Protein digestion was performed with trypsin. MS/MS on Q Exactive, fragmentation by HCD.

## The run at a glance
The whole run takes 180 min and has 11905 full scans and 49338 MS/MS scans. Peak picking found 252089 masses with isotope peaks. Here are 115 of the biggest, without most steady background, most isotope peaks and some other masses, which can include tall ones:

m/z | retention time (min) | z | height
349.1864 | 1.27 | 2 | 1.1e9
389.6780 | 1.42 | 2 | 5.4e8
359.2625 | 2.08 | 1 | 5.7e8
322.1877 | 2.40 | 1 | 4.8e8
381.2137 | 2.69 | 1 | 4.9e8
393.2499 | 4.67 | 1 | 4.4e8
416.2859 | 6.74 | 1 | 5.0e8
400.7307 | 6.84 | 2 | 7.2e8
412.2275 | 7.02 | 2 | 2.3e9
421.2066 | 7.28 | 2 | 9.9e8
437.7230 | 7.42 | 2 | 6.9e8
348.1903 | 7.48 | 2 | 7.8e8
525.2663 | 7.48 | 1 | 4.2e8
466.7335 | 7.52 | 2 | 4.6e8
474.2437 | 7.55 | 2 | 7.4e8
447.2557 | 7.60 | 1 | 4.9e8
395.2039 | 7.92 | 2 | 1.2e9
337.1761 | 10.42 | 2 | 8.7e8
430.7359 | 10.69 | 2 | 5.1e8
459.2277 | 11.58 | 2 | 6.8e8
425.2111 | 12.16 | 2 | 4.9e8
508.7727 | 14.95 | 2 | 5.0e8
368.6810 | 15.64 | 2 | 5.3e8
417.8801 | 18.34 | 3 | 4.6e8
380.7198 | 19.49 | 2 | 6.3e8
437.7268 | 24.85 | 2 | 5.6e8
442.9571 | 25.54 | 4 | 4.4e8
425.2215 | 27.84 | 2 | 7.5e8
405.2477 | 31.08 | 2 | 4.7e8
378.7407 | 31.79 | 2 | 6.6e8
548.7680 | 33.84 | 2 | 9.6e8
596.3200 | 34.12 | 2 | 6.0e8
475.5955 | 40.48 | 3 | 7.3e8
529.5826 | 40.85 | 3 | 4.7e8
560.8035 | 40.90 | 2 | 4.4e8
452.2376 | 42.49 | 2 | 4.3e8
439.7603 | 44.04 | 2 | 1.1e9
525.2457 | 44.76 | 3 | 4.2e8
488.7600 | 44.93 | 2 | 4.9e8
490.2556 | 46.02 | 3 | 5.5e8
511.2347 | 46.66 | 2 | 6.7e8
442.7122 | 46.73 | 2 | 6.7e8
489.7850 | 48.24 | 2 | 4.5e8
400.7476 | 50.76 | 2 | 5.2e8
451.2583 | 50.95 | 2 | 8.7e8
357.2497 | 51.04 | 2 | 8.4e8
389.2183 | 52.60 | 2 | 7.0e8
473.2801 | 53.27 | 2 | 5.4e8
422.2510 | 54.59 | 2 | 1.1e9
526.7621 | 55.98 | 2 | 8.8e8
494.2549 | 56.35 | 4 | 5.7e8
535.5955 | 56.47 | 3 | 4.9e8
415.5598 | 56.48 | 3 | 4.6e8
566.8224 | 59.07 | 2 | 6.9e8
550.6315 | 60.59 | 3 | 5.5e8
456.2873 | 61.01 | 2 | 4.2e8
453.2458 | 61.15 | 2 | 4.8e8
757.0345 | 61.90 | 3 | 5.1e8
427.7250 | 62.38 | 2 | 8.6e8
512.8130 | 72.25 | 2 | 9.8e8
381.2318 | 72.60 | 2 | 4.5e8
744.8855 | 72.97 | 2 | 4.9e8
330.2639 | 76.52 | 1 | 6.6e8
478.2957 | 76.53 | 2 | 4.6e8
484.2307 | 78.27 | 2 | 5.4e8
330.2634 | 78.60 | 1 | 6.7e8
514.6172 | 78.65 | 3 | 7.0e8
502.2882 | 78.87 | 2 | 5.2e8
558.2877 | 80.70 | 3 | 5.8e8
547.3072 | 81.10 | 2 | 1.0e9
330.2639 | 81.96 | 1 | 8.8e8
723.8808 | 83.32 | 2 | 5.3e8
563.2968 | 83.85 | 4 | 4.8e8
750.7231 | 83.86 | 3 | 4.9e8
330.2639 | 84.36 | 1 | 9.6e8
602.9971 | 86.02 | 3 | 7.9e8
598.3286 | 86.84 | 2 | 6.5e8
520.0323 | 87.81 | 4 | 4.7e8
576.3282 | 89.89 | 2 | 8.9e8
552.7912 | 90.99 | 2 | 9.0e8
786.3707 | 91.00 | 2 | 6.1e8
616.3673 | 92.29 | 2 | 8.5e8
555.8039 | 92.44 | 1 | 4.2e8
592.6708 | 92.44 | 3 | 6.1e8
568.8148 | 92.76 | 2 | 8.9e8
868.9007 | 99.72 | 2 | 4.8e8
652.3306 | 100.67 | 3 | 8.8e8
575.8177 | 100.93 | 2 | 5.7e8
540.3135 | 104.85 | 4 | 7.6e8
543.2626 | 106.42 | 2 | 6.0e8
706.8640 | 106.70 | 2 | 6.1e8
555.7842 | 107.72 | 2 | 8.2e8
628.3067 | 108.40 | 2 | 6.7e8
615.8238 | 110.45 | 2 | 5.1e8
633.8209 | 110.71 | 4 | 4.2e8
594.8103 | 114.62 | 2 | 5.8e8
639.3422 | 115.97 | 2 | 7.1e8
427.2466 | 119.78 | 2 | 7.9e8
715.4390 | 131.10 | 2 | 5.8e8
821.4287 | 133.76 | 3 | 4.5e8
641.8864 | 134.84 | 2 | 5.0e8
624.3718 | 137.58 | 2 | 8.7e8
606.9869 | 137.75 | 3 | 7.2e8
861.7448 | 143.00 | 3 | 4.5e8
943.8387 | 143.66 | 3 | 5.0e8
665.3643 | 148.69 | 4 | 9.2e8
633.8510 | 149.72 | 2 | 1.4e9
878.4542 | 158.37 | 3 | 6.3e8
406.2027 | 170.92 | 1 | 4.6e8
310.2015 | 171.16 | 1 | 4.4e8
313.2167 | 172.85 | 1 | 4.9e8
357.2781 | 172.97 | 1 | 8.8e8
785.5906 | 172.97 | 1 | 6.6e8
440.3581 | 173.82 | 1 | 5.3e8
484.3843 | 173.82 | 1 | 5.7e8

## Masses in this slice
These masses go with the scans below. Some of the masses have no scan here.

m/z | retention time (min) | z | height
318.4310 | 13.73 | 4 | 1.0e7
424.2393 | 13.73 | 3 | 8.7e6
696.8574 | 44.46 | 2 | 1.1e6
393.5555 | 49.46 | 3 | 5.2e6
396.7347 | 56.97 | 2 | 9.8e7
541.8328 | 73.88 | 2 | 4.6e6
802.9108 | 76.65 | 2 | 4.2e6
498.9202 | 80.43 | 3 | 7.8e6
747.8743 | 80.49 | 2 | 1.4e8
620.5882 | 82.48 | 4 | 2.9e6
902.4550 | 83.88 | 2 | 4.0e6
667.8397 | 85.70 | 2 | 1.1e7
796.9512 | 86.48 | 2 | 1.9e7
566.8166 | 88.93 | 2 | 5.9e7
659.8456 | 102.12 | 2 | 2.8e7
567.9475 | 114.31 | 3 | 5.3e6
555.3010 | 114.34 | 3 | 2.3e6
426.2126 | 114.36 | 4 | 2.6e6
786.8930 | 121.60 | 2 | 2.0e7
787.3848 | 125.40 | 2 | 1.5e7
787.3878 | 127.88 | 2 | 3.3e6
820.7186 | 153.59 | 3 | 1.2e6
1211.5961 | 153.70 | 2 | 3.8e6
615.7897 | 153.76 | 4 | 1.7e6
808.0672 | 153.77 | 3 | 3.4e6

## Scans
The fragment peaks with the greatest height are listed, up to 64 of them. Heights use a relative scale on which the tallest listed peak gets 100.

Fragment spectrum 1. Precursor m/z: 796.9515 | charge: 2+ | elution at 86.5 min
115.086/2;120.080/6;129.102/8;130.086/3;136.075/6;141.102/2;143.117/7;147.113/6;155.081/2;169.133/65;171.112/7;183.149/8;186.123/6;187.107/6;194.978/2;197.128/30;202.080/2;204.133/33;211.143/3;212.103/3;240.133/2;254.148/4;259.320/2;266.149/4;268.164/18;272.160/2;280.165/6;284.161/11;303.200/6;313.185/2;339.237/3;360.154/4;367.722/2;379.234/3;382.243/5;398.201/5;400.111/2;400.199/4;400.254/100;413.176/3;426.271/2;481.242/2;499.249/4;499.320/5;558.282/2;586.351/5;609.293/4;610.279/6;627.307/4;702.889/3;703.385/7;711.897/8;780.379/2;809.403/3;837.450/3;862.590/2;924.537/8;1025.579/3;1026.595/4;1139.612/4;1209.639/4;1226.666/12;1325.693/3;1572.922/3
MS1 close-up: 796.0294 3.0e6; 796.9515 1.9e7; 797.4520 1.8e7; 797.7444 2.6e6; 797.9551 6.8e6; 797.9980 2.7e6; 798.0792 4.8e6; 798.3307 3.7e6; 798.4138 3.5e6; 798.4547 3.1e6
Ion assignments:
m/z 129.10: y1-H2O
m/z 130.09: y1-NH3
m/z 143.12: a2
m/z 147.11: y1
m/z 169.13: internal PV-CO
m/z 171.11: b2
m/z 183.15: internal LP-CO
m/z 186.12: y2-H2O
m/z 187.11: y2-NH3
m/z 197.13: internal PV
m/z 202.08: internal SN
m/z 204.13: y2
m/z 211.14: internal LP
m/z 254.15: internal PVG
m/z 266.15: internal PVS-H2O
m/z 268.16: b3
m/z 284.16: internal PVS
m/z 303.20: y3
m/z 382.24: y4-H2O
m/z 398.20: internal PVSN
m/z 400.25: y4
m/z 499.25: internal PVSNT
m/z 499.32: y5
m/z 586.35: y6
m/z 702.89: y15-H2O++
m/z 703.39: y15-NH3++
m/z 711.90: y15++
m/z 780.38: b9-NH3
m/z 924.54: y10
m/z 1209.64: y13-NH3
m/z 1226.67: y13
Likeliest peptide: GLPVSNTGAPISVPVGK
Confidence: confident, 99%

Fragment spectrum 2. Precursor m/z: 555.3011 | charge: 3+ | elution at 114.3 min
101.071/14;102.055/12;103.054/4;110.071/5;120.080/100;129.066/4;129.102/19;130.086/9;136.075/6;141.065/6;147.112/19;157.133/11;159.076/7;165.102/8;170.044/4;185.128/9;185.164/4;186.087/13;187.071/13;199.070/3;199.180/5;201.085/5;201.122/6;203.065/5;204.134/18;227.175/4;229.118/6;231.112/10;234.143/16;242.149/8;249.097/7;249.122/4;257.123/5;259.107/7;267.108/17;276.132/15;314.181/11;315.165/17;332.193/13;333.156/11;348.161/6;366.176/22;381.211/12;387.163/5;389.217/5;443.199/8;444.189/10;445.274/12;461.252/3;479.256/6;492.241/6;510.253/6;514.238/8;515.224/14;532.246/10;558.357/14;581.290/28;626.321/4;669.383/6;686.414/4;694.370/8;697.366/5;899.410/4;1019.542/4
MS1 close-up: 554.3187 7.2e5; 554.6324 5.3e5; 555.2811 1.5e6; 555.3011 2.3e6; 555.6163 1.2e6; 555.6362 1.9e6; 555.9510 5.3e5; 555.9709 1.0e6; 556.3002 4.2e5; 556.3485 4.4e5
Ion assignments:
m/z 101.07: a1
m/z 102.06: Imm-E
m/z 120.08: Imm-F
m/z 129.10: y1-H2O
m/z 130.09: y1-NH3
m/z 147.11: y1
m/z 157.13: internal AI-CO
m/z 159.08: internal GE-CO
m/z 185.13: internal AI
m/z 186.09: internal GQ
m/z 187.07: internal GE
m/z 199.18: internal LI-CO
m/z 204.13: y2
m/z 227.18: internal LI
m/z 242.15: internal QL
m/z 257.12: internal GQA
m/z 259.11: b2-NH3
m/z 276.13: b2
m/z 314.18: y3-H2O
m/z 315.17: y3-NH3
m/z 332.19: y3
m/z 333.16: b3
m/z 389.22: internal FQL
m/z 443.20: b4-H2O
m/z 444.19: b4-NH3
m/z 445.27: y4
m/z 514.24: b5-H2O
m/z 515.22: b5-NH3
m/z 532.25: b5
m/z 558.36: y5
m/z 669.38: y6-NH3
m/z 686.41: y6
m/z 1019.54: y9
Likeliest peptide: QFGQAIGEFQLIQGK
Confidence: confident, 99%

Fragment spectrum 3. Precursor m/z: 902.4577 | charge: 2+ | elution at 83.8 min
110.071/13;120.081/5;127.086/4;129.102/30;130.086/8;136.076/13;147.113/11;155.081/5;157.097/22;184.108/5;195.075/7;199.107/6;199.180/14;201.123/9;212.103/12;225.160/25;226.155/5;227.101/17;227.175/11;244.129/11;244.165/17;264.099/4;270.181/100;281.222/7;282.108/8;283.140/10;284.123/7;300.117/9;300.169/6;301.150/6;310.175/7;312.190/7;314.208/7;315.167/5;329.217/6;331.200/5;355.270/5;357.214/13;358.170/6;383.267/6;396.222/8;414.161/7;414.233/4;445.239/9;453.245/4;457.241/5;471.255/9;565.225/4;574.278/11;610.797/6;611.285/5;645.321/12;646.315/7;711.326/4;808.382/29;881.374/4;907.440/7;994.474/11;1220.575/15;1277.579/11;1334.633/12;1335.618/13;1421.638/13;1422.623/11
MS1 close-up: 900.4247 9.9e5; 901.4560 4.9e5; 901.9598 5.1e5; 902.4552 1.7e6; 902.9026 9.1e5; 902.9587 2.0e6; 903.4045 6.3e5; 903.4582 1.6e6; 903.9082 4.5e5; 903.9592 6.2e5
Ion assignments:
m/z 127.09: internal GP-CO
m/z 129.10: a2
m/z 130.09: y1-NH3
m/z 136.08: Imm-Y
m/z 147.11: y1
m/z 155.08: internal GP
m/z 157.10: b2
m/z 199.11: internal PE-CO
m/z 199.18: internal IL-CO
m/z 201.12: internal LS
m/z 212.10: internal GGP
m/z 226.16: y2-H2O
m/z 227.10: internal PE
m/z 227.18: internal IL
m/z 244.17: y2
m/z 270.18: b3
m/z 284.12: internal GPE
m/z 314.21: internal ILS
m/z 315.17: internal LSGG
m/z 331.20: y3
m/z 355.27: a4
m/z 383.27: b4
m/z 445.24: y4
m/z 574.28: y5
m/z 610.80: y11++
m/z 645.32: y6
m/z 711.33: y14++
m/z 808.38: y7
m/z 907.44: y8
m/z 994.47: y9
m/z 1220.58: y11
m/z 1277.58: y12
m/z 1334.63: y13
m/z 1421.64: y14
Likeliest peptide: GVILSGGPESVYAENSPK
Confidence: confident, 99%

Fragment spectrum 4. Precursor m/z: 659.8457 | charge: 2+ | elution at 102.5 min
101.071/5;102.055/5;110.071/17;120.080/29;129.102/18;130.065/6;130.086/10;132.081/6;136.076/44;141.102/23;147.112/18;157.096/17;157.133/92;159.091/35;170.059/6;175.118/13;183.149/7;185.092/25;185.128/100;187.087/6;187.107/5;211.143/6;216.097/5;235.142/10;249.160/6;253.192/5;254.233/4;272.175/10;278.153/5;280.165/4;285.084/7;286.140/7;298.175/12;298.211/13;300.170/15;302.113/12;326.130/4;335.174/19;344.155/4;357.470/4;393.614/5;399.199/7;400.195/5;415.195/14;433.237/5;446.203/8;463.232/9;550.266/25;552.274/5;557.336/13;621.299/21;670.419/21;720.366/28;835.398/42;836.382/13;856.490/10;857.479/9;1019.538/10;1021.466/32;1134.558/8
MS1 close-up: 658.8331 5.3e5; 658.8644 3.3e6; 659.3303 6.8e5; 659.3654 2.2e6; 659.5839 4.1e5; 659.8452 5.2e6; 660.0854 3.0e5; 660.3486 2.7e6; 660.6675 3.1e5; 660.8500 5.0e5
Ion assignments:
m/z 101.07: Imm-Q
m/z 129.10: y1-H2O
m/z 130.09: y1-NH3
m/z 147.11: y1
m/z 157.13: a2
m/z 159.09: Imm-W
m/z 185.13: b2
m/z 216.10: internal SQ
m/z 272.18: internal IW-CO
m/z 278.15: y2
m/z 286.14: internal DVA
m/z 298.21: b3
m/z 300.17: internal IW
m/z 302.11: internal WD
m/z 335.17: y3
m/z 344.16: internal ASQG
m/z 415.20: internal IWD
m/z 446.20: y4-NH3
m/z 463.23: y4
m/z 550.27: y5
m/z 621.30: y6
m/z 720.37: y7
m/z 835.40: y8
m/z 1021.47: y9
m/z 1134.56: y10
Likeliest peptide: AIIWDVASQGMK
Confidence: confident, 99%

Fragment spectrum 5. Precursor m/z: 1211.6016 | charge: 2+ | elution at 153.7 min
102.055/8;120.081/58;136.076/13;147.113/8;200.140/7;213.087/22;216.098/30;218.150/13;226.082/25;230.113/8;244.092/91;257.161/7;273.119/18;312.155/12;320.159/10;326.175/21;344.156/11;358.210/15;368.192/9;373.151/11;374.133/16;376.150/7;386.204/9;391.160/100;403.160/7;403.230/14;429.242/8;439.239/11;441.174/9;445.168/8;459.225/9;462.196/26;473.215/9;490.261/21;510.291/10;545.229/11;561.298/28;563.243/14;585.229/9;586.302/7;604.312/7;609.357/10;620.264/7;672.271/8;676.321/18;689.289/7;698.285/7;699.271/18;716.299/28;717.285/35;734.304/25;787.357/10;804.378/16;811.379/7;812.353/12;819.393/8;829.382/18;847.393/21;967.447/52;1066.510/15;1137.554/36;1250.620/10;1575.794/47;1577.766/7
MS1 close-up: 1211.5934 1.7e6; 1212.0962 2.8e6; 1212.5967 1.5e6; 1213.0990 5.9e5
Ion assignments:
m/z 102.06: Imm-E
m/z 120.08: Imm-F
m/z 136.08: Imm-Y
m/z 147.11: y1
m/z 200.14: y2-H2O
m/z 213.09: internal PD
m/z 216.10: a2
m/z 218.15: y2
m/z 226.08: b2-H2O
m/z 230.11: internal ATG
m/z 244.09: b2
m/z 273.12: internal SGQ
m/z 320.16: internal FAT
m/z 344.16: internal ASGQ
m/z 373.15: b3-H2O
m/z 374.13: b3-NH3
m/z 386.20: y4-NH3
m/z 391.16: b3
m/z 403.23: y4
m/z 445.17: b4-NH3
m/z 462.20: b4
m/z 490.26: y5
m/z 510.29: internal PDLIA
m/z 545.23: b5-H2O
m/z 561.30: y6
m/z 563.24: b5
m/z 609.36: internal PDLIAV
m/z 620.26: b6
m/z 676.32: y7
m/z 716.30: b8-H2O
m/z 717.29: b8-NH3
m/z 734.30: b8
m/z 787.36: y8-NH3
m/z 804.38: y8
m/z 819.39: a9
m/z 829.38: b9-H2O
m/z 847.39: b9
m/z 967.45: y9
m/z 1066.51: y10
m/z 1137.55: y11
m/z 1250.62: y12
m/z 1575.79: y15
Likeliest peptide: NEFATGGGIPDLIAVYQDASGQAK
Confidence: confident, 99%

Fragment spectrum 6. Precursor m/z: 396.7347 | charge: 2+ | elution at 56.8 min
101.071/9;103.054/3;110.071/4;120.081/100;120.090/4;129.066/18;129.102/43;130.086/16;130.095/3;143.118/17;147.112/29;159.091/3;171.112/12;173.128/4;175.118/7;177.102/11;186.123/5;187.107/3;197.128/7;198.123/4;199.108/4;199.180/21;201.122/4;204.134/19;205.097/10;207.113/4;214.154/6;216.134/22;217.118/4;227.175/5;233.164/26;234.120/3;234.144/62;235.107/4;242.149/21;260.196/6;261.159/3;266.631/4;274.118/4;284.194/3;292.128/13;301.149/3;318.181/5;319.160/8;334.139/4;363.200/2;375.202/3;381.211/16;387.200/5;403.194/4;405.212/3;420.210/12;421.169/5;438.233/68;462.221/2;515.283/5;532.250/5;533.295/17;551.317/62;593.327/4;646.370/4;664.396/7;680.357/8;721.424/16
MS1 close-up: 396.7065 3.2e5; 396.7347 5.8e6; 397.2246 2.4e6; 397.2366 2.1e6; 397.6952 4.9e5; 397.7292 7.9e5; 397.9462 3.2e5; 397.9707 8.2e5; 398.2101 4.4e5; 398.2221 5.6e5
Ion assignments:
m/z 101.07: a2
m/z 120.08: Imm-F
m/z 129.07: b2
m/z 129.10: y1-H2O
m/z 130.09: y1-NH3
m/z 143.12: internal GI-CO
m/z 147.11: y1
m/z 171.11: internal GI
m/z 177.10: internal GF-CO
m/z 199.18: internal II-CO
m/z 205.10: internal GF
m/z 207.11: internal FS-CO
m/z 214.15: a3
m/z 216.13: y2-H2O
m/z 217.12: y2-NH3
m/z 227.18: internal II
m/z 234.14: y2
m/z 235.11: internal FS
m/z 242.15: b3
m/z 274.12: internal GFS-H2O
m/z 284.19: internal GII
m/z 292.13: internal GFS
m/z 318.18: internal IGF
m/z 363.20: y3-H2O
m/z 381.21: y3
m/z 405.21: internal IGFS
m/z 438.23: y4
m/z 551.32: y5
m/z 664.40: y6
m/z 721.42: y7
Likeliest peptide: AGIIGFSK
Confidence: confident, 99%

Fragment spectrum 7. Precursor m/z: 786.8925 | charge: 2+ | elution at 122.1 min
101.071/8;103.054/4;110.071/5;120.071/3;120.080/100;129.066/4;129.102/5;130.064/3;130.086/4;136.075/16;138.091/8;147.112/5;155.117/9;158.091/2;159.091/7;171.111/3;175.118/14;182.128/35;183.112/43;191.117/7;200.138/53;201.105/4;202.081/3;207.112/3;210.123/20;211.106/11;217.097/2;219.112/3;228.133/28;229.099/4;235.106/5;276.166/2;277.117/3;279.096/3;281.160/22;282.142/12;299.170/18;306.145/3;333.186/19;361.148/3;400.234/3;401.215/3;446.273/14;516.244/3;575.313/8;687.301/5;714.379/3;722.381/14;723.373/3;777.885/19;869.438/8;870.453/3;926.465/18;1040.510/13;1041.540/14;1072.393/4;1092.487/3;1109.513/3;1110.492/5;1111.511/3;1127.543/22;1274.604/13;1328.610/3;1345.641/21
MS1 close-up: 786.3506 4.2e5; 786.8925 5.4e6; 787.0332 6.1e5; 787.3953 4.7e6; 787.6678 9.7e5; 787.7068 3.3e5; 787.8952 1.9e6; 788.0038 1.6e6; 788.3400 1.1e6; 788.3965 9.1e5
Ion assignments:
m/z 101.07: a1
m/z 120.08: Imm-F
m/z 158.09: y1-NH3
m/z 171.11: internal VA
m/z 175.12: y1
m/z 191.12: internal AF-CO
m/z 200.14: a2
m/z 202.08: internal SN
m/z 207.11: internal FS-CO
m/z 210.12: b2-H2O
m/z 211.11: b2-NH3
m/z 217.10: internal FS-H2O
m/z 219.11: internal AF
m/z 228.13: b2
m/z 235.11: internal FS
m/z 276.17: y2
m/z 277.12: internal FE
m/z 281.16: b3-H2O
m/z 282.14: b3-NH3
m/z 299.17: b3
m/z 306.15: internal AFS
m/z 333.19: y3
m/z 446.27: y4
m/z 516.24: b5-NH3
m/z 575.31: y5
m/z 687.30: b7-NH3
m/z 722.38: y6
m/z 777.89: precursor-H2O++
m/z 869.44: y7
m/z 926.47: y8
m/z 1040.51: y9
m/z 1109.51: b10-H2O
m/z 1110.49: b10-NH3
m/z 1127.54: y10
m/z 1274.60: y11
m/z 1328.61: y12-NH3
m/z 1345.64: y12
Likeliest peptide: QVAFSNGFFEIGTR
Confidence: confident, 99%

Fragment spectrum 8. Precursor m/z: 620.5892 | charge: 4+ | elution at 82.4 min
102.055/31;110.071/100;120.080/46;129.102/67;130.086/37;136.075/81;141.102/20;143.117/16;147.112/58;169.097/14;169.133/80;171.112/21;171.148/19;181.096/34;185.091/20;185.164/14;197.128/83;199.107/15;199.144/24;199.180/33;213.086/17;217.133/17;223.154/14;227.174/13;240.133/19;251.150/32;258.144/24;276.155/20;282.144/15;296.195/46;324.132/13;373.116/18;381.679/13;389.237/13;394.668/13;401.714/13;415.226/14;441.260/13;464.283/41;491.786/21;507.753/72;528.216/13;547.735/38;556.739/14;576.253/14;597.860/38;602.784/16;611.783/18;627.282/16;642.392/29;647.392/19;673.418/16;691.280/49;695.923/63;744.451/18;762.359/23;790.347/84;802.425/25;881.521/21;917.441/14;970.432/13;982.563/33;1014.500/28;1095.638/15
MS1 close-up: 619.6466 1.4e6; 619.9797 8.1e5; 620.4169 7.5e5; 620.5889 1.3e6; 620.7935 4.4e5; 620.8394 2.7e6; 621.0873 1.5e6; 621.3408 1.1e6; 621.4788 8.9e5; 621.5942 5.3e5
Ion assignments:
m/z 102.06: Imm-E
m/z 110.07: Imm-H
m/z 120.08: Imm-F
m/z 129.10: y1-H2O
m/z 130.09: y1-NH3
m/z 136.08: Imm-Y
m/z 147.11: y1
m/z 169.13: internal VP-CO
m/z 171.11: internal PT-CO
m/z 171.15: internal VV-CO
m/z 181.10: internal PT-H2O
m/z 197.13: internal VP
m/z 199.11: internal PT
m/z 199.14: internal VV
m/z 258.14: y2-H2O
m/z 276.16: y2
m/z 296.20: internal PVV
m/z 389.24: y3
m/z 441.26: y7++
m/z 464.28: y12+++
m/z 491.79: y8++
m/z 576.25: b5
m/z 597.86: y10++
m/z 647.39: y11++
m/z 673.42: y5
m/z 691.28: b6
m/z 695.92: y12++
m/z 744.45: y6
m/z 790.35: b7
m/z 881.52: y7
m/z 970.43: b9-H2O
m/z 982.56: y8
m/z 1095.64: y9
Likeliest peptide: YGFHADVPTTPVVITHAK[Carbamidomethyl]VIEK
Confidence: leaning, 70%

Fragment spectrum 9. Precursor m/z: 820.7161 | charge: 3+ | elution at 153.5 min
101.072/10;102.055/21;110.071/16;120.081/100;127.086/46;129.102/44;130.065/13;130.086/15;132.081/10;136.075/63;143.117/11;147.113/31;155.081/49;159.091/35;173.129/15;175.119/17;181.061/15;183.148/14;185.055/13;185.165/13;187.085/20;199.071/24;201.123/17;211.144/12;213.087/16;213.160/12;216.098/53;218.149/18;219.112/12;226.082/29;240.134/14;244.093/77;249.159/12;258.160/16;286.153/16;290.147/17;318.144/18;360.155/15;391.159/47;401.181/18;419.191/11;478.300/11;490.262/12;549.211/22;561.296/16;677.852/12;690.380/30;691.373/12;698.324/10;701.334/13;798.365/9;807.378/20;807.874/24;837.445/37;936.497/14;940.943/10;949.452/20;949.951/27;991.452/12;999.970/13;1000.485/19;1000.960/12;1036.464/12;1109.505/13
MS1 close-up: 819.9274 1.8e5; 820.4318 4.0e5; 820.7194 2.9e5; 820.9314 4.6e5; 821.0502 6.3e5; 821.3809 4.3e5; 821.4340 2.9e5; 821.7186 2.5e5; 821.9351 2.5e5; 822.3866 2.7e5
Ion assignments:
m/z 101.07: Imm-Q
m/z 102.06: Imm-E
m/z 120.08: Imm-F
m/z 129.10: y1-H2O
m/z 130.09: y1-NH3
m/z 136.08: Imm-Y
m/z 147.11: y1
m/z 183.15: internal IP-CO
m/z 201.12: y2-NH3
m/z 211.14: internal IP
m/z 216.10: a2
m/z 218.15: y2
m/z 219.11: internal FA
m/z 226.08: b2-H2O
m/z 244.09: b2
m/z 391.16: b3
m/z 490.26: y5
m/z 561.30: y6
m/z 798.37: y15-H2O++
m/z 807.38: y15++
m/z 807.87: y15++ isotope
m/z 940.94: y19-NH3++
m/z 949.45: y19++
m/z 949.95: y19++ isotope
m/z 991.45: y20-NH3++
m/z 999.97: y20++
Likeliest peptide: NEFATGGGIPDLIAVYQDASGQAK, carrying a calcium ion in place of two protons (+37.947 Da) at an undetermined site
Confidence: tentative, 40%

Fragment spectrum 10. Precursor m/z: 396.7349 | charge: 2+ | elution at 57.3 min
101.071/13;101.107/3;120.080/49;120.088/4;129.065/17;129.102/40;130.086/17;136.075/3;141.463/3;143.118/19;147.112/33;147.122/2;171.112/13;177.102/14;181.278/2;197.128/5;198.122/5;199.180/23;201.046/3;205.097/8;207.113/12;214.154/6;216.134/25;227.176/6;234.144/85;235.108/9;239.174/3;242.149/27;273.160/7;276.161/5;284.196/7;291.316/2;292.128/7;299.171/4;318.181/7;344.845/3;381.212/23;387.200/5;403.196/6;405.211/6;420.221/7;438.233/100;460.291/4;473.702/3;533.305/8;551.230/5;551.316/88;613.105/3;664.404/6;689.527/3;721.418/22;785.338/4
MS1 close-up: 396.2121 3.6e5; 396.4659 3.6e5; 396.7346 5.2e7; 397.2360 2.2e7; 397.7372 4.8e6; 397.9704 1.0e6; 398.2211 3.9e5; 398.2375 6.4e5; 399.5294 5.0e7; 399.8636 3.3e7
The same precursor as scan 6. Recurring here: scan 6's b3, y1, y2, y3, y4, y5, y6 and y7.
Ion assignments:
m/z 101.07: a2
m/z 101.11: Imm-K
m/z 120.08: Imm-F
m/z 129.07: b2
m/z 129.10: y1-H2O
m/z 130.09: y1-NH3
m/z 143.12: internal GI-CO
m/z 147.11: y1
m/z 171.11: internal GI
m/z 177.10: internal GF-CO
m/z 199.18: internal II-CO
m/z 205.10: internal GF
m/z 207.11: internal FS-CO
m/z 214.15: a3
m/z 216.13: y2-H2O
m/z 227.18: internal II
m/z 234.14: y2
m/z 235.11: internal FS
m/z 242.15: b3
m/z 276.16: y5++
m/z 284.20: internal GII
m/z 292.13: internal GFS
m/z 318.18: internal IGF
m/z 381.21: y3
m/z 405.21: internal IGFS
m/z 420.22: y4-H2O
m/z 438.23: y4
m/z 533.31: y5-H2O
m/z 551.32: y5
m/z 664.40: y6
m/z 721.42: y7
Likeliest peptide: AGIIGFSK
Confidence: confident, 99%

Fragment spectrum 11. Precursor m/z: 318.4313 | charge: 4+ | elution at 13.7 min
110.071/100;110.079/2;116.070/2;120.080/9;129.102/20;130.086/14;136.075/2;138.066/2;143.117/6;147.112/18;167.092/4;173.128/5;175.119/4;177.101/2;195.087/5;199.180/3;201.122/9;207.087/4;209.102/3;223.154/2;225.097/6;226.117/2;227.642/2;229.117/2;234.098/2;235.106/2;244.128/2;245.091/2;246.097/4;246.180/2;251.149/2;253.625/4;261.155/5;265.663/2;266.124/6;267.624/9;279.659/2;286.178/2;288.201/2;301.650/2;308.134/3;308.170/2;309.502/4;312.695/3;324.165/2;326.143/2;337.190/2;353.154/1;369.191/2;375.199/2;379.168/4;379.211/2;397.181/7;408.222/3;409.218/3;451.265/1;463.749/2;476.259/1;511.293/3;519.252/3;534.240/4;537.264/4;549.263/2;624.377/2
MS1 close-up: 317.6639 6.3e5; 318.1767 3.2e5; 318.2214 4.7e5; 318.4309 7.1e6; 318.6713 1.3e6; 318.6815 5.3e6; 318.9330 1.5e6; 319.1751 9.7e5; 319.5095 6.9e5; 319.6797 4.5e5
Ion assignments:
m/z 110.07: Imm-H
m/z 129.10: y1-H2O
m/z 130.09: y1-NH3
m/z 147.11: y1
m/z 167.09: internal GH-CO
m/z 195.09: internal GH
m/z 207.09: b2-H2O
m/z 209.10: internal AH
m/z 223.15: internal HL-CO
m/z 225.10: b2
m/z 227.64: y4++
m/z 246.18: y2
m/z 251.15: internal HL
m/z 266.12: internal GHA
m/z 267.62: b5++
m/z 308.13: b3-H2O
m/z 308.17: internal LGH
m/z 312.70: y6++
m/z 324.17: b6++
m/z 326.14: b3
m/z 379.17: b4-H2O
m/z 397.18: b4
m/z 409.22: b8++
m/z 511.29: y5
m/z 534.24: b5
m/z 624.38: y6
Likeliest peptide: HSTAHLLGHAVK
Confidence: confident, 99%

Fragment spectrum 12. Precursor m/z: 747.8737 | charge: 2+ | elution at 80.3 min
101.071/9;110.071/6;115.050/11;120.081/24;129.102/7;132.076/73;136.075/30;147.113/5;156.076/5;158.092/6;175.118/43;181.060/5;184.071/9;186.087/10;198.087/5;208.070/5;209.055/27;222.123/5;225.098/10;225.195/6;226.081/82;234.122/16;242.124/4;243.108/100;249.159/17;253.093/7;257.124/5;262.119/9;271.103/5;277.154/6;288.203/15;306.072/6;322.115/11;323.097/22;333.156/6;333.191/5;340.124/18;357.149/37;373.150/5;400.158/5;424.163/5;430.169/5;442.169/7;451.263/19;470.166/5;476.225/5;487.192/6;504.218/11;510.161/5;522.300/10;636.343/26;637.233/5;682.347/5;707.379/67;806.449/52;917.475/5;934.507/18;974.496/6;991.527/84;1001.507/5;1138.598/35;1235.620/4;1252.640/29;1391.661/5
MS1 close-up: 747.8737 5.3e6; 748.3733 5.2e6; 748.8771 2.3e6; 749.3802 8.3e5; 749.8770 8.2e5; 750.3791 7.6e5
Ion assignments:
m/z 101.07: Imm-Q
m/z 120.08: Imm-F
m/z 136.08: Imm-Y
m/z 158.09: y1-NH3
m/z 175.12: y1
m/z 186.09: internal GQ
m/z 225.10: b2-H2O
m/z 226.08: b2-NH3
m/z 234.12: internal NF-CO
m/z 243.11: b2
m/z 249.16: internal YI-CO
m/z 257.12: internal ANA
m/z 262.12: internal NF
m/z 277.15: internal YI
m/z 288.20: y2
m/z 333.16: internal FGQ
m/z 340.12: b3-NH3
m/z 357.15: b3
m/z 451.26: y3
m/z 476.23: a4
m/z 487.19: b4-NH3
m/z 504.22: b4
m/z 522.30: y4
m/z 636.34: y5
m/z 707.38: y6
m/z 806.45: y7
m/z 917.48: y8-NH3
m/z 934.51: y8
m/z 974.50: y9-NH3
m/z 991.53: y9
m/z 1138.60: y10
m/z 1235.62: y11-NH3
m/z 1252.64: y11
Likeliest peptide: NQNFGQVANAYIR
Confidence: confident, 99%

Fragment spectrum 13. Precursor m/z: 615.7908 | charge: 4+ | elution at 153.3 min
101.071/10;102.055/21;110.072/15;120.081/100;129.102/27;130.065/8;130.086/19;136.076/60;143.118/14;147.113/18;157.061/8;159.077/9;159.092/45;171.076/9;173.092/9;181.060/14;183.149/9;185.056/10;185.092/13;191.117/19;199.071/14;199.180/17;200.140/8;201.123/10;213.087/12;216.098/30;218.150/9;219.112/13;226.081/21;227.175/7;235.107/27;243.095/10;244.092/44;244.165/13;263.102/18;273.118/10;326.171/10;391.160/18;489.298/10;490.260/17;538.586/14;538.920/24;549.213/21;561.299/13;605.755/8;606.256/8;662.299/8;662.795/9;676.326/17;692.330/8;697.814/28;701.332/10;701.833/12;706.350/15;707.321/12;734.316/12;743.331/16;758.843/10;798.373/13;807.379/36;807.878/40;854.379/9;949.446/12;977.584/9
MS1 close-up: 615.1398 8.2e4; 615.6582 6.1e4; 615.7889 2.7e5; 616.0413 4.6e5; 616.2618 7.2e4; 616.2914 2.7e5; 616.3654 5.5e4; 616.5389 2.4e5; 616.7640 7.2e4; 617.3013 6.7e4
Ion assignments:
m/z 101.07: Imm-Q
m/z 102.06: Imm-E
m/z 120.08: Imm-F
m/z 129.10: y1-H2O
m/z 130.09: y1-NH3
m/z 136.08: Imm-Y
m/z 147.11: y1
m/z 159.08: internal TG
m/z 173.09: internal AT
m/z 191.12: internal FA-CO
m/z 199.18: internal LI-CO
m/z 200.14: y2-H2O
m/z 201.12: y2-NH3
m/z 216.10: a2
m/z 218.15: y2
m/z 219.11: internal FA
m/z 226.08: b2-H2O
m/z 227.18: internal LI
m/z 244.09: b2
m/z 273.12: internal SGQ
m/z 391.16: b3
m/z 490.26: y5
m/z 561.30: y6
m/z 676.33: y7
m/z 734.32: b8
m/z 798.37: y15-H2O++
m/z 807.38: y15++
m/z 807.88: y15++ isotope
m/z 949.45: y19++
Likeliest peptide: NEFATGGGIPDLIAVYQDASGQAK, carrying a potassium ion in place of a proton (+37.956 Da) at an undetermined site
Confidence: tentative, 40%

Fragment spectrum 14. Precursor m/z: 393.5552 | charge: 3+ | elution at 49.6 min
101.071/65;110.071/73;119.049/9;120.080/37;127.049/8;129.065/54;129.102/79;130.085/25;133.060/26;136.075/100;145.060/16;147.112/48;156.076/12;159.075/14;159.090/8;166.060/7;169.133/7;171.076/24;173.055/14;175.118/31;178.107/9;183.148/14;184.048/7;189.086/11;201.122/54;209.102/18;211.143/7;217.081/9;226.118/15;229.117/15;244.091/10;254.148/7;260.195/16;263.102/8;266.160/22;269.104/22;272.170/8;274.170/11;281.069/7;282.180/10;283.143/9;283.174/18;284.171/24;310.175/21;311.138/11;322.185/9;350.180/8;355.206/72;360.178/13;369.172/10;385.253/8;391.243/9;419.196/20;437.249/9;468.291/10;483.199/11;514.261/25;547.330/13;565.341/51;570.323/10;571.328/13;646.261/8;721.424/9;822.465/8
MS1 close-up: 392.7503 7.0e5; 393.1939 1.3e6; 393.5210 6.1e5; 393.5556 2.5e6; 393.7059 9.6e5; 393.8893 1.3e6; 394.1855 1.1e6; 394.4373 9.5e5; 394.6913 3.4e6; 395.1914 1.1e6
Ion assignments:
m/z 101.07: a2
m/z 110.07: Imm-H
m/z 129.07: b2
m/z 129.10: y1-H2O
m/z 130.09: y1-NH3
m/z 147.11: y1
m/z 178.11: y3++
m/z 244.09: b3
m/z 254.15: internal GVP
m/z 266.16: y2-H2O
m/z 282.18: internal PLA
m/z 283.17: y5++
m/z 284.17: y2
m/z 322.19: internal LAH
m/z 355.21: y3
m/z 468.29: y4
m/z 565.34: y5
m/z 721.42: y7
Likeliest peptide: GADLTGVPLAHK
Confidence: confident, 99%

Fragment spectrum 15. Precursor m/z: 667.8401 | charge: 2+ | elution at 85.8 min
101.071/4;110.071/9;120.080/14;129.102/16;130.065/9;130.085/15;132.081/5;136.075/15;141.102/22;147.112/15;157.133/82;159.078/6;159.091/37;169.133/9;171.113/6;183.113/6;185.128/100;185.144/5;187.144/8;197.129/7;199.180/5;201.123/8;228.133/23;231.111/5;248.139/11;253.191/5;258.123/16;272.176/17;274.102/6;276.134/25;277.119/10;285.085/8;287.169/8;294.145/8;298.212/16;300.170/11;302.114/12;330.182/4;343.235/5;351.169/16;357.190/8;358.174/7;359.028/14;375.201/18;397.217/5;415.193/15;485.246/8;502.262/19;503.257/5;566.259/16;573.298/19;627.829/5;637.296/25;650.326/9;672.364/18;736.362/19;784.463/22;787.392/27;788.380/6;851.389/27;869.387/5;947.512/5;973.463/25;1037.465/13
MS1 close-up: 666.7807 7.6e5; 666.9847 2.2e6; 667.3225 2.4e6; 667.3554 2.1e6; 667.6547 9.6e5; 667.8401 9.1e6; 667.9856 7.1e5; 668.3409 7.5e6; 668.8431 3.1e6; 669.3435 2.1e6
Relative to scan 4, this peptide measures about 15.99 Da heavier. Shared peaks include that scan's b2, b3 and y1. Moved by the same mass: that scan's y2 to 294.15, y3 to 351.17, y5 to 566.26, y6 to 637.30, y7 to 736.36.
Ion assignments:
m/z 101.07: Imm-Q
m/z 129.10: y1-H2O
m/z 130.09: y1-NH3
m/z 147.11: y1
m/z 157.13: a2
m/z 159.09: Imm-W
m/z 171.11: internal VA
m/z 185.13: b2
m/z 272.18: internal IW-CO
m/z 277.12: y2-NH3
m/z 287.17: y3-CH4SO
m/z 294.15: y2
m/z 298.21: b3
m/z 300.17: internal IW
m/z 302.11: internal WD
m/z 351.17: y3
m/z 415.19: internal IWD
m/z 502.26: y5-CH4SO
m/z 566.26: y5
m/z 573.30: y6-CH4SO
m/z 637.30: y6
m/z 672.36: y7-CH4SO
m/z 736.36: y7
m/z 787.39: y8-CH4SO
m/z 851.39: y8
m/z 973.46: y9-CH4SO
m/z 1037.47: y9
Likeliest peptide: AIIWDVASQGM[Oxidation]K
Confidence: confident, 99%

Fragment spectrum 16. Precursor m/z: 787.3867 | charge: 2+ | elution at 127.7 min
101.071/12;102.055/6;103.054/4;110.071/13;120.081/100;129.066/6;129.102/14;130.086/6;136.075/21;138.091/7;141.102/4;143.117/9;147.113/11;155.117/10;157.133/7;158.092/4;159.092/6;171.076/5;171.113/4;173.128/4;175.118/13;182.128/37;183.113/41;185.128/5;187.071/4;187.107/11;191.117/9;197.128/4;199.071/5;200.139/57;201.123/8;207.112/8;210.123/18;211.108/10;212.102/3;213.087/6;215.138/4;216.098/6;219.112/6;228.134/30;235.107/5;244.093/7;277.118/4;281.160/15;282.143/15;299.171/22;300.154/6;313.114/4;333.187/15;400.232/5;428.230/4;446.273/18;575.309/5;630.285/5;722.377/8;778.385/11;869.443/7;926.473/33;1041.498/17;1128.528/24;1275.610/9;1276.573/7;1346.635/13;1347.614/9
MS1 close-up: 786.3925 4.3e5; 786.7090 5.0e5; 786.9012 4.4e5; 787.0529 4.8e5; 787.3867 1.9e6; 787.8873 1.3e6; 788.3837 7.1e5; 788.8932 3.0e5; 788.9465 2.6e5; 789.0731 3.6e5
Against scan 7, the neutral mass is about 0.99 Da heavier. The peaks in common include that scan's b3, y1, y3, y4, y5, y6, y7 and y8. Moved by the same mass: that scan's y9 to 1041.50, y10 to 1128.53, y12 to 1346.64.
Ion assignments:
m/z 101.07: a1
m/z 102.06: Imm-E
m/z 120.08: Imm-F
m/z 143.12: internal VA-CO
m/z 158.09: y1-NH3
m/z 171.11: internal VA
m/z 175.12: y1
m/z 191.12: internal AF-CO
m/z 200.14: a2
m/z 207.11: internal FS-CO
m/z 210.12: b2-H2O
m/z 211.11: b2-NH3
m/z 219.11: internal AF
m/z 228.13: b2
m/z 235.11: internal FS
m/z 277.12: internal FE
m/z 281.16: b3-H2O
m/z 282.14: b3-NH3
m/z 299.17: b3
m/z 300.15: internal EIG
m/z 333.19: y3
m/z 428.23: b4-H2O
m/z 446.27: y4
m/z 575.31: y5
m/z 630.29: b6-H2O
m/z 722.38: y6
m/z 778.39: precursor-H2O++
m/z 869.44: y7
m/z 926.47: y8
m/z 1041.50: y9
m/z 1128.53: y10
m/z 1346.64: y12
Likeliest peptide: QVAFSN[Deamidated]GFFEIGTR
Confidence: confident, 99%

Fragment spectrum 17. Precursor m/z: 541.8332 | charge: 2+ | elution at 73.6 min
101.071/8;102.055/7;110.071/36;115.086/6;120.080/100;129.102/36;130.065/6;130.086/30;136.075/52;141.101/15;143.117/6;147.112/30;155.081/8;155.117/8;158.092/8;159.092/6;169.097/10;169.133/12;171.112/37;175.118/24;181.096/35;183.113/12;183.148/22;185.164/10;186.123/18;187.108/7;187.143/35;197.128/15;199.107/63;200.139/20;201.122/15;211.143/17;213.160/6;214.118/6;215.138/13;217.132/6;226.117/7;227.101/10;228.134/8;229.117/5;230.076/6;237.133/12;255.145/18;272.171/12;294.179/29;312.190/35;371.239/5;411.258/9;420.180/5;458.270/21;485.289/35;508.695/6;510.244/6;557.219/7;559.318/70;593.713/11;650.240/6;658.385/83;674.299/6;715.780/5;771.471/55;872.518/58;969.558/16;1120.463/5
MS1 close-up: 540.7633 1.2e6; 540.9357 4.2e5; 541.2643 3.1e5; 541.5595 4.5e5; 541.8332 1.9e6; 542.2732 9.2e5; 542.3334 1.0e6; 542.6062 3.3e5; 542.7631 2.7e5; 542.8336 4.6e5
Ion assignments:
m/z 158.09: y1-NH3
m/z 175.12: y1
m/z 183.15: a2
m/z 211.14: b2
m/z 255.15: y2-NH3
m/z 272.17: y2
m/z 294.18: b3-H2O
m/z 312.19: b3
m/z 371.24: y3
m/z 411.26: internal PTIV
m/z 458.27: y4
m/z 485.29: y9++
m/z 559.32: y5
m/z 658.39: y6
m/z 771.47: y7
m/z 872.52: y8
Likeliest peptide: IPTIVTSVPR
Confidence: confident, 99%

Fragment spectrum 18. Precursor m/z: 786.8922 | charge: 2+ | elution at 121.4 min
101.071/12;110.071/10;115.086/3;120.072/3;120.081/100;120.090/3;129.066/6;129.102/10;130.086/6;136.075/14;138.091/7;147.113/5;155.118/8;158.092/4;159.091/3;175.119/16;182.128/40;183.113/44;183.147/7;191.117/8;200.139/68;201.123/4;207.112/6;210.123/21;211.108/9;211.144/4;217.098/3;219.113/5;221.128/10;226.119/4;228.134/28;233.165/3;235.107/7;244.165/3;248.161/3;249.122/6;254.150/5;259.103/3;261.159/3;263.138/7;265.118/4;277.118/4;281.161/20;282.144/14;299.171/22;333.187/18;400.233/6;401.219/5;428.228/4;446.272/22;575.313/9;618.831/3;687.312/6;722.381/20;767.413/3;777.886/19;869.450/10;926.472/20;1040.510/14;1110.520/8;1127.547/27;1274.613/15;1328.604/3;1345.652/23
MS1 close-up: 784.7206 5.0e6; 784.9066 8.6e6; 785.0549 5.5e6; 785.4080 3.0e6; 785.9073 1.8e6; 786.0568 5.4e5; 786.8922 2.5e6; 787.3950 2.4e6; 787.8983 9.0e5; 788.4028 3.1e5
Same precursor as scan 7. Shared peaks include that scan's y5, y6, y7, y8, y9, y10, y11 and y12.
Ion assignments:
m/z 101.07: a1
m/z 120.08: Imm-F
m/z 158.09: y1-NH3
m/z 175.12: y1
m/z 191.12: internal AF-CO
m/z 200.14: a2
m/z 207.11: internal FS-CO
m/z 210.12: b2-H2O
m/z 211.11: b2-NH3
m/z 217.10: internal FS-H2O
m/z 219.11: internal AF
m/z 228.13: b2
m/z 235.11: internal FS
m/z 249.12: internal FE-CO
m/z 259.10: internal SNG
m/z 277.12: internal FE
m/z 281.16: b3-H2O
m/z 282.14: b3-NH3
m/z 299.17: b3
m/z 333.19: y3
m/z 428.23: b4-H2O
m/z 446.27: y4
m/z 575.31: y5
m/z 687.31: b7-NH3
m/z 722.38: y6
m/z 777.89: precursor-H2O++
m/z 869.45: y7
m/z 926.47: y8
m/z 1040.51: y9
m/z 1110.52: y10-NH3
m/z 1127.55: y10
m/z 1274.61: y11
m/z 1345.65: y12
Likeliest peptide: QVAFSNGFFEIGTR
Confidence: confident, 99%

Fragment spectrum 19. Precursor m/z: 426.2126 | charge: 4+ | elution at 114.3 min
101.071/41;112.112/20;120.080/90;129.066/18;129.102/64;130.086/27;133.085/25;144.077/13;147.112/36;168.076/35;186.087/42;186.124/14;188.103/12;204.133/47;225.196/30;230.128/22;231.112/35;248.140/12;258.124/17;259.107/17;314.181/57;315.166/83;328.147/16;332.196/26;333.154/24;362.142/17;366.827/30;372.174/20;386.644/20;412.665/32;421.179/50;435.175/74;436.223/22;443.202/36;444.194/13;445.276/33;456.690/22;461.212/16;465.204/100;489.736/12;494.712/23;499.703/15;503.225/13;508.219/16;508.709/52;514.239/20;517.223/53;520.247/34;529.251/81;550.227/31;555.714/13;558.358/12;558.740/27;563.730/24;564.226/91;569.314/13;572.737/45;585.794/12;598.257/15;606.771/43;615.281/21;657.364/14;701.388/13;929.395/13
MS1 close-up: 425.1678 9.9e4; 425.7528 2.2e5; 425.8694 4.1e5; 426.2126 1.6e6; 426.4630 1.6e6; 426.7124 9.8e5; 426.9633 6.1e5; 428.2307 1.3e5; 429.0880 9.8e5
Compared with scan 2, the neutral mass is about 37.94 Da heavier. The peaks in common include that scan's b3, y1, y2, y3, y4 and y5.
Ion assignments:
m/z 101.07: a1
m/z 120.08: Imm-F
m/z 129.10: y1-H2O
m/z 130.09: y1-NH3
m/z 147.11: y1
m/z 186.12: y2-H2O
m/z 204.13: y2
m/z 248.14: a2
m/z 258.12: b2-H2O
m/z 259.11: b2-NH3
m/z 314.18: y3-H2O
m/z 315.17: y3-NH3
m/z 332.20: y3
m/z 333.15: b3
m/z 443.20: b4-H2O
m/z 445.28: y4
m/z 461.21: b4
m/z 514.24: b5-H2O
m/z 520.25: y9-H2O++
m/z 529.25: y9++
m/z 558.36: y5
m/z 585.79: y10++
Likeliest peptide: QFGQAIGEFQLIQGK, carrying a calcium ion in place of two protons (+37.947 Da) at an undetermined site
Confidence: fairly confident, 90%

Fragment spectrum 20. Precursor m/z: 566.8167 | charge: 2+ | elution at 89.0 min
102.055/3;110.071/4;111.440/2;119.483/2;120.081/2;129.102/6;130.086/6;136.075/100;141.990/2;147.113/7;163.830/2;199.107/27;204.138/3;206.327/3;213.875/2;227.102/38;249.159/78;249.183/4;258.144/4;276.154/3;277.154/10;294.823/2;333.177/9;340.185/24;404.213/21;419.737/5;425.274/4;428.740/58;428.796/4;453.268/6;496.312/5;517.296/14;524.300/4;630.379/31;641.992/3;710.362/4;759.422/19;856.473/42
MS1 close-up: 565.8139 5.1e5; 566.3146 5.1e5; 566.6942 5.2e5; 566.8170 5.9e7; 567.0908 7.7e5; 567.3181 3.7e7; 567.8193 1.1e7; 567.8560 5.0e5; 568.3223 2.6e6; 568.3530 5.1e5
Ion assignments:
m/z 102.06: Imm-E
m/z 129.10: y1-H2O
m/z 130.09: y1-NH3
m/z 136.08: Imm-Y
m/z 147.11: y1
m/z 199.11: internal PE-CO
m/z 227.10: internal PE
m/z 249.16: a2
m/z 258.14: y2-H2O
m/z 276.15: y2
m/z 277.15: b2
m/z 333.18: y3
m/z 340.19: internal LPE
m/z 404.21: y4
m/z 419.74: y8-H2O++
m/z 428.74: y8++
m/z 453.27: internal LPEL
m/z 517.30: y5
m/z 630.38: y6
m/z 759.42: y7
m/z 856.47: y8
Likeliest peptide: YLPELLAGEK
Confidence: confident, 99%

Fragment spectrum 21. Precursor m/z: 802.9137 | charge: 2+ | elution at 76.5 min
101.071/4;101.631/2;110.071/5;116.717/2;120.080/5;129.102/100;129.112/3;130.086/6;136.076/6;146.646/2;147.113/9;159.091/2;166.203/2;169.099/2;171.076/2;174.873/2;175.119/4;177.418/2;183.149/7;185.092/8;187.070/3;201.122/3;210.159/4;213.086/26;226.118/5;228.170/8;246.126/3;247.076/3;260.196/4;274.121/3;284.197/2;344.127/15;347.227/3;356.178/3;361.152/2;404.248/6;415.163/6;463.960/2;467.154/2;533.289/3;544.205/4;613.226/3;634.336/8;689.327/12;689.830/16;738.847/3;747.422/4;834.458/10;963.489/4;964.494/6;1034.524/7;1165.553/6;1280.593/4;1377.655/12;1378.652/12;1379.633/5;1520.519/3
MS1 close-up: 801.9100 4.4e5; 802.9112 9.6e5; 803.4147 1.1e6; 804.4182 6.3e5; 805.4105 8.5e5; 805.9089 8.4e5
Ion assignments: none made
Likeliest peptide: no reliable match

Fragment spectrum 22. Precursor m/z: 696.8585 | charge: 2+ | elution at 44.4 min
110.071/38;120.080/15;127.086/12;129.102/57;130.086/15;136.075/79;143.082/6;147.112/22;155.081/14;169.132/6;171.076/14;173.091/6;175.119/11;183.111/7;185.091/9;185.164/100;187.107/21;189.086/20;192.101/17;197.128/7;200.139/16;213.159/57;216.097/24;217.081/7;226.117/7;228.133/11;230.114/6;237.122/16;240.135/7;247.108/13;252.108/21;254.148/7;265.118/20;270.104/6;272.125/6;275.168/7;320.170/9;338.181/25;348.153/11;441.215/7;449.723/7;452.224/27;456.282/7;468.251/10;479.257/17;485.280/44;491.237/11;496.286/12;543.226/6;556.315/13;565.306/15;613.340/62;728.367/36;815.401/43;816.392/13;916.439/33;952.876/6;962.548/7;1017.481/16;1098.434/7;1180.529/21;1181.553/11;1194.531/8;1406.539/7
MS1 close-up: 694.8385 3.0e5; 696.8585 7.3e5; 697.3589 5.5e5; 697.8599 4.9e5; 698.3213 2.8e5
Ion assignments: none made
Likeliest peptide: none found

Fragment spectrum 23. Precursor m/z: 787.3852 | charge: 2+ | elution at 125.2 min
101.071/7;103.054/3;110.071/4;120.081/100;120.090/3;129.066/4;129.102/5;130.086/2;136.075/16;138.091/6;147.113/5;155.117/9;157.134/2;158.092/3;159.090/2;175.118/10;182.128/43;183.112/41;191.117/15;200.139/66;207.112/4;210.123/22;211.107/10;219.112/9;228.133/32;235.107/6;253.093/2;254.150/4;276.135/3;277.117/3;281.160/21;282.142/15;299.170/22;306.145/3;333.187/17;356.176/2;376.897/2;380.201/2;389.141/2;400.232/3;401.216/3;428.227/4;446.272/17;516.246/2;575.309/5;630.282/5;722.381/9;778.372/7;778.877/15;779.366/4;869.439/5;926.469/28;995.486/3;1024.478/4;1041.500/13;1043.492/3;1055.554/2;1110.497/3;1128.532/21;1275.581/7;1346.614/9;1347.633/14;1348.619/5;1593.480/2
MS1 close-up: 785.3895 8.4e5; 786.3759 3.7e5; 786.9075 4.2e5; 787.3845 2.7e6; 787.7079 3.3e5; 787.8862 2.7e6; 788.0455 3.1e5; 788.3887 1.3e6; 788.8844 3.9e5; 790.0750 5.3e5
Same precursor as scan 16, but 3 min earlier. The peaks in common include scan 16's y4, y5, y6, y7, y8, y9, y10 and y12.
Ion assignments:
m/z 101.07: a1
m/z 120.08: Imm-F
m/z 158.09: y1-NH3
m/z 175.12: y1
m/z 191.12: internal AF-CO
m/z 200.14: a2
m/z 207.11: internal FS-CO
m/z 210.12: b2-H2O
m/z 211.11: b2-NH3
m/z 219.11: internal AF
m/z 228.13: b2
m/z 235.11: internal FS
m/z 277.12: internal FE
m/z 281.16: b3-H2O
m/z 282.14: b3-NH3
m/z 299.17: b3
m/z 306.15: internal AFS
m/z 333.19: y3
m/z 428.23: b4-H2O
m/z 446.27: y4
m/z 516.25: b5-NH3
m/z 575.31: y5
m/z 630.28: b6-H2O
m/z 722.38: y6
m/z 778.37: precursor-H2O++
m/z 778.88: precursor-NH3++
m/z 869.44: y7
m/z 926.47: y8
m/z 1024.48: y9-NH3
m/z 1041.50: y9
m/z 1110.50: b10-H2O
m/z 1128.53: y10
m/z 1275.58: y11
m/z 1346.61: y12
Likeliest peptide: QVAFSN[Deamidated]GFFEIGTR
Confidence: confident, 99%

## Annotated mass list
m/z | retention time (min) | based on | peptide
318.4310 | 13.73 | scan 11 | HSTAHLLGHAVK
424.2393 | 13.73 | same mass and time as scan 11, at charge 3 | HSTAHLLGHAVK
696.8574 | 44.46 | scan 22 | unassigned
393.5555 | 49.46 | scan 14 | GADLTGVPLAHK
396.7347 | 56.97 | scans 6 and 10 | AGIIGFSK
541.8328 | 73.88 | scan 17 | IPTIVTSVPR
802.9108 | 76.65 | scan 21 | unassigned
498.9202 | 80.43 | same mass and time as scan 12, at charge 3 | NQNFGQVANAYIR
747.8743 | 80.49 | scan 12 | NQNFGQVANAYIR
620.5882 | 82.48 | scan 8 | YGFHADVPTTPVVITHAK[Carbamidomethyl]VIEK (uncertain)
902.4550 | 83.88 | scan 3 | GVILSGGPESVYAENSPK
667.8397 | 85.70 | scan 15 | AIIWDVASQGM[Oxidation]K
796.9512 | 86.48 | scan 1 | GLPVSNTGAPISVPVGK
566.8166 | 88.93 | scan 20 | YLPELLAGEK
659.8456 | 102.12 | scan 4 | AIIWDVASQGMK
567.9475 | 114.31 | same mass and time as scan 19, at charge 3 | QFGQAIGEFQLIQGK and a calcium ion in place of two protons (+37.947 Da), position not fixed by the fragments
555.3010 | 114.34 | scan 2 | QFGQAIGEFQLIQGK
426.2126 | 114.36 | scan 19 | QFGQAIGEFQLIQGK plus a calcium ion in place of two protons (+37.947 Da), site not determined
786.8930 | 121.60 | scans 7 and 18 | QVAFSNGFFEIGTR
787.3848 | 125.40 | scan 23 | QVAFSN[Deamidated]GFFEIGTR
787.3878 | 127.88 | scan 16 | QVAFSN[Deamidated]GFFEIGTR
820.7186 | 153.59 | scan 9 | NEFATGGGIPDLIAVYQDASGQAK, carrying a calcium ion in place of two protons (+37.947 Da) at an undetermined site (only a guess)
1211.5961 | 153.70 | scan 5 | NEFATGGGIPDLIAVYQDASGQAK
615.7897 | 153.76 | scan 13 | NEFATGGGIPDLIAVYQDASGQAK + a potassium ion in place of a proton (+37.956 Da) (site open) (only a guess)
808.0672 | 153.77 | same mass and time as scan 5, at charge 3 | NEFATGGGIPDLIAVYQDASGQAK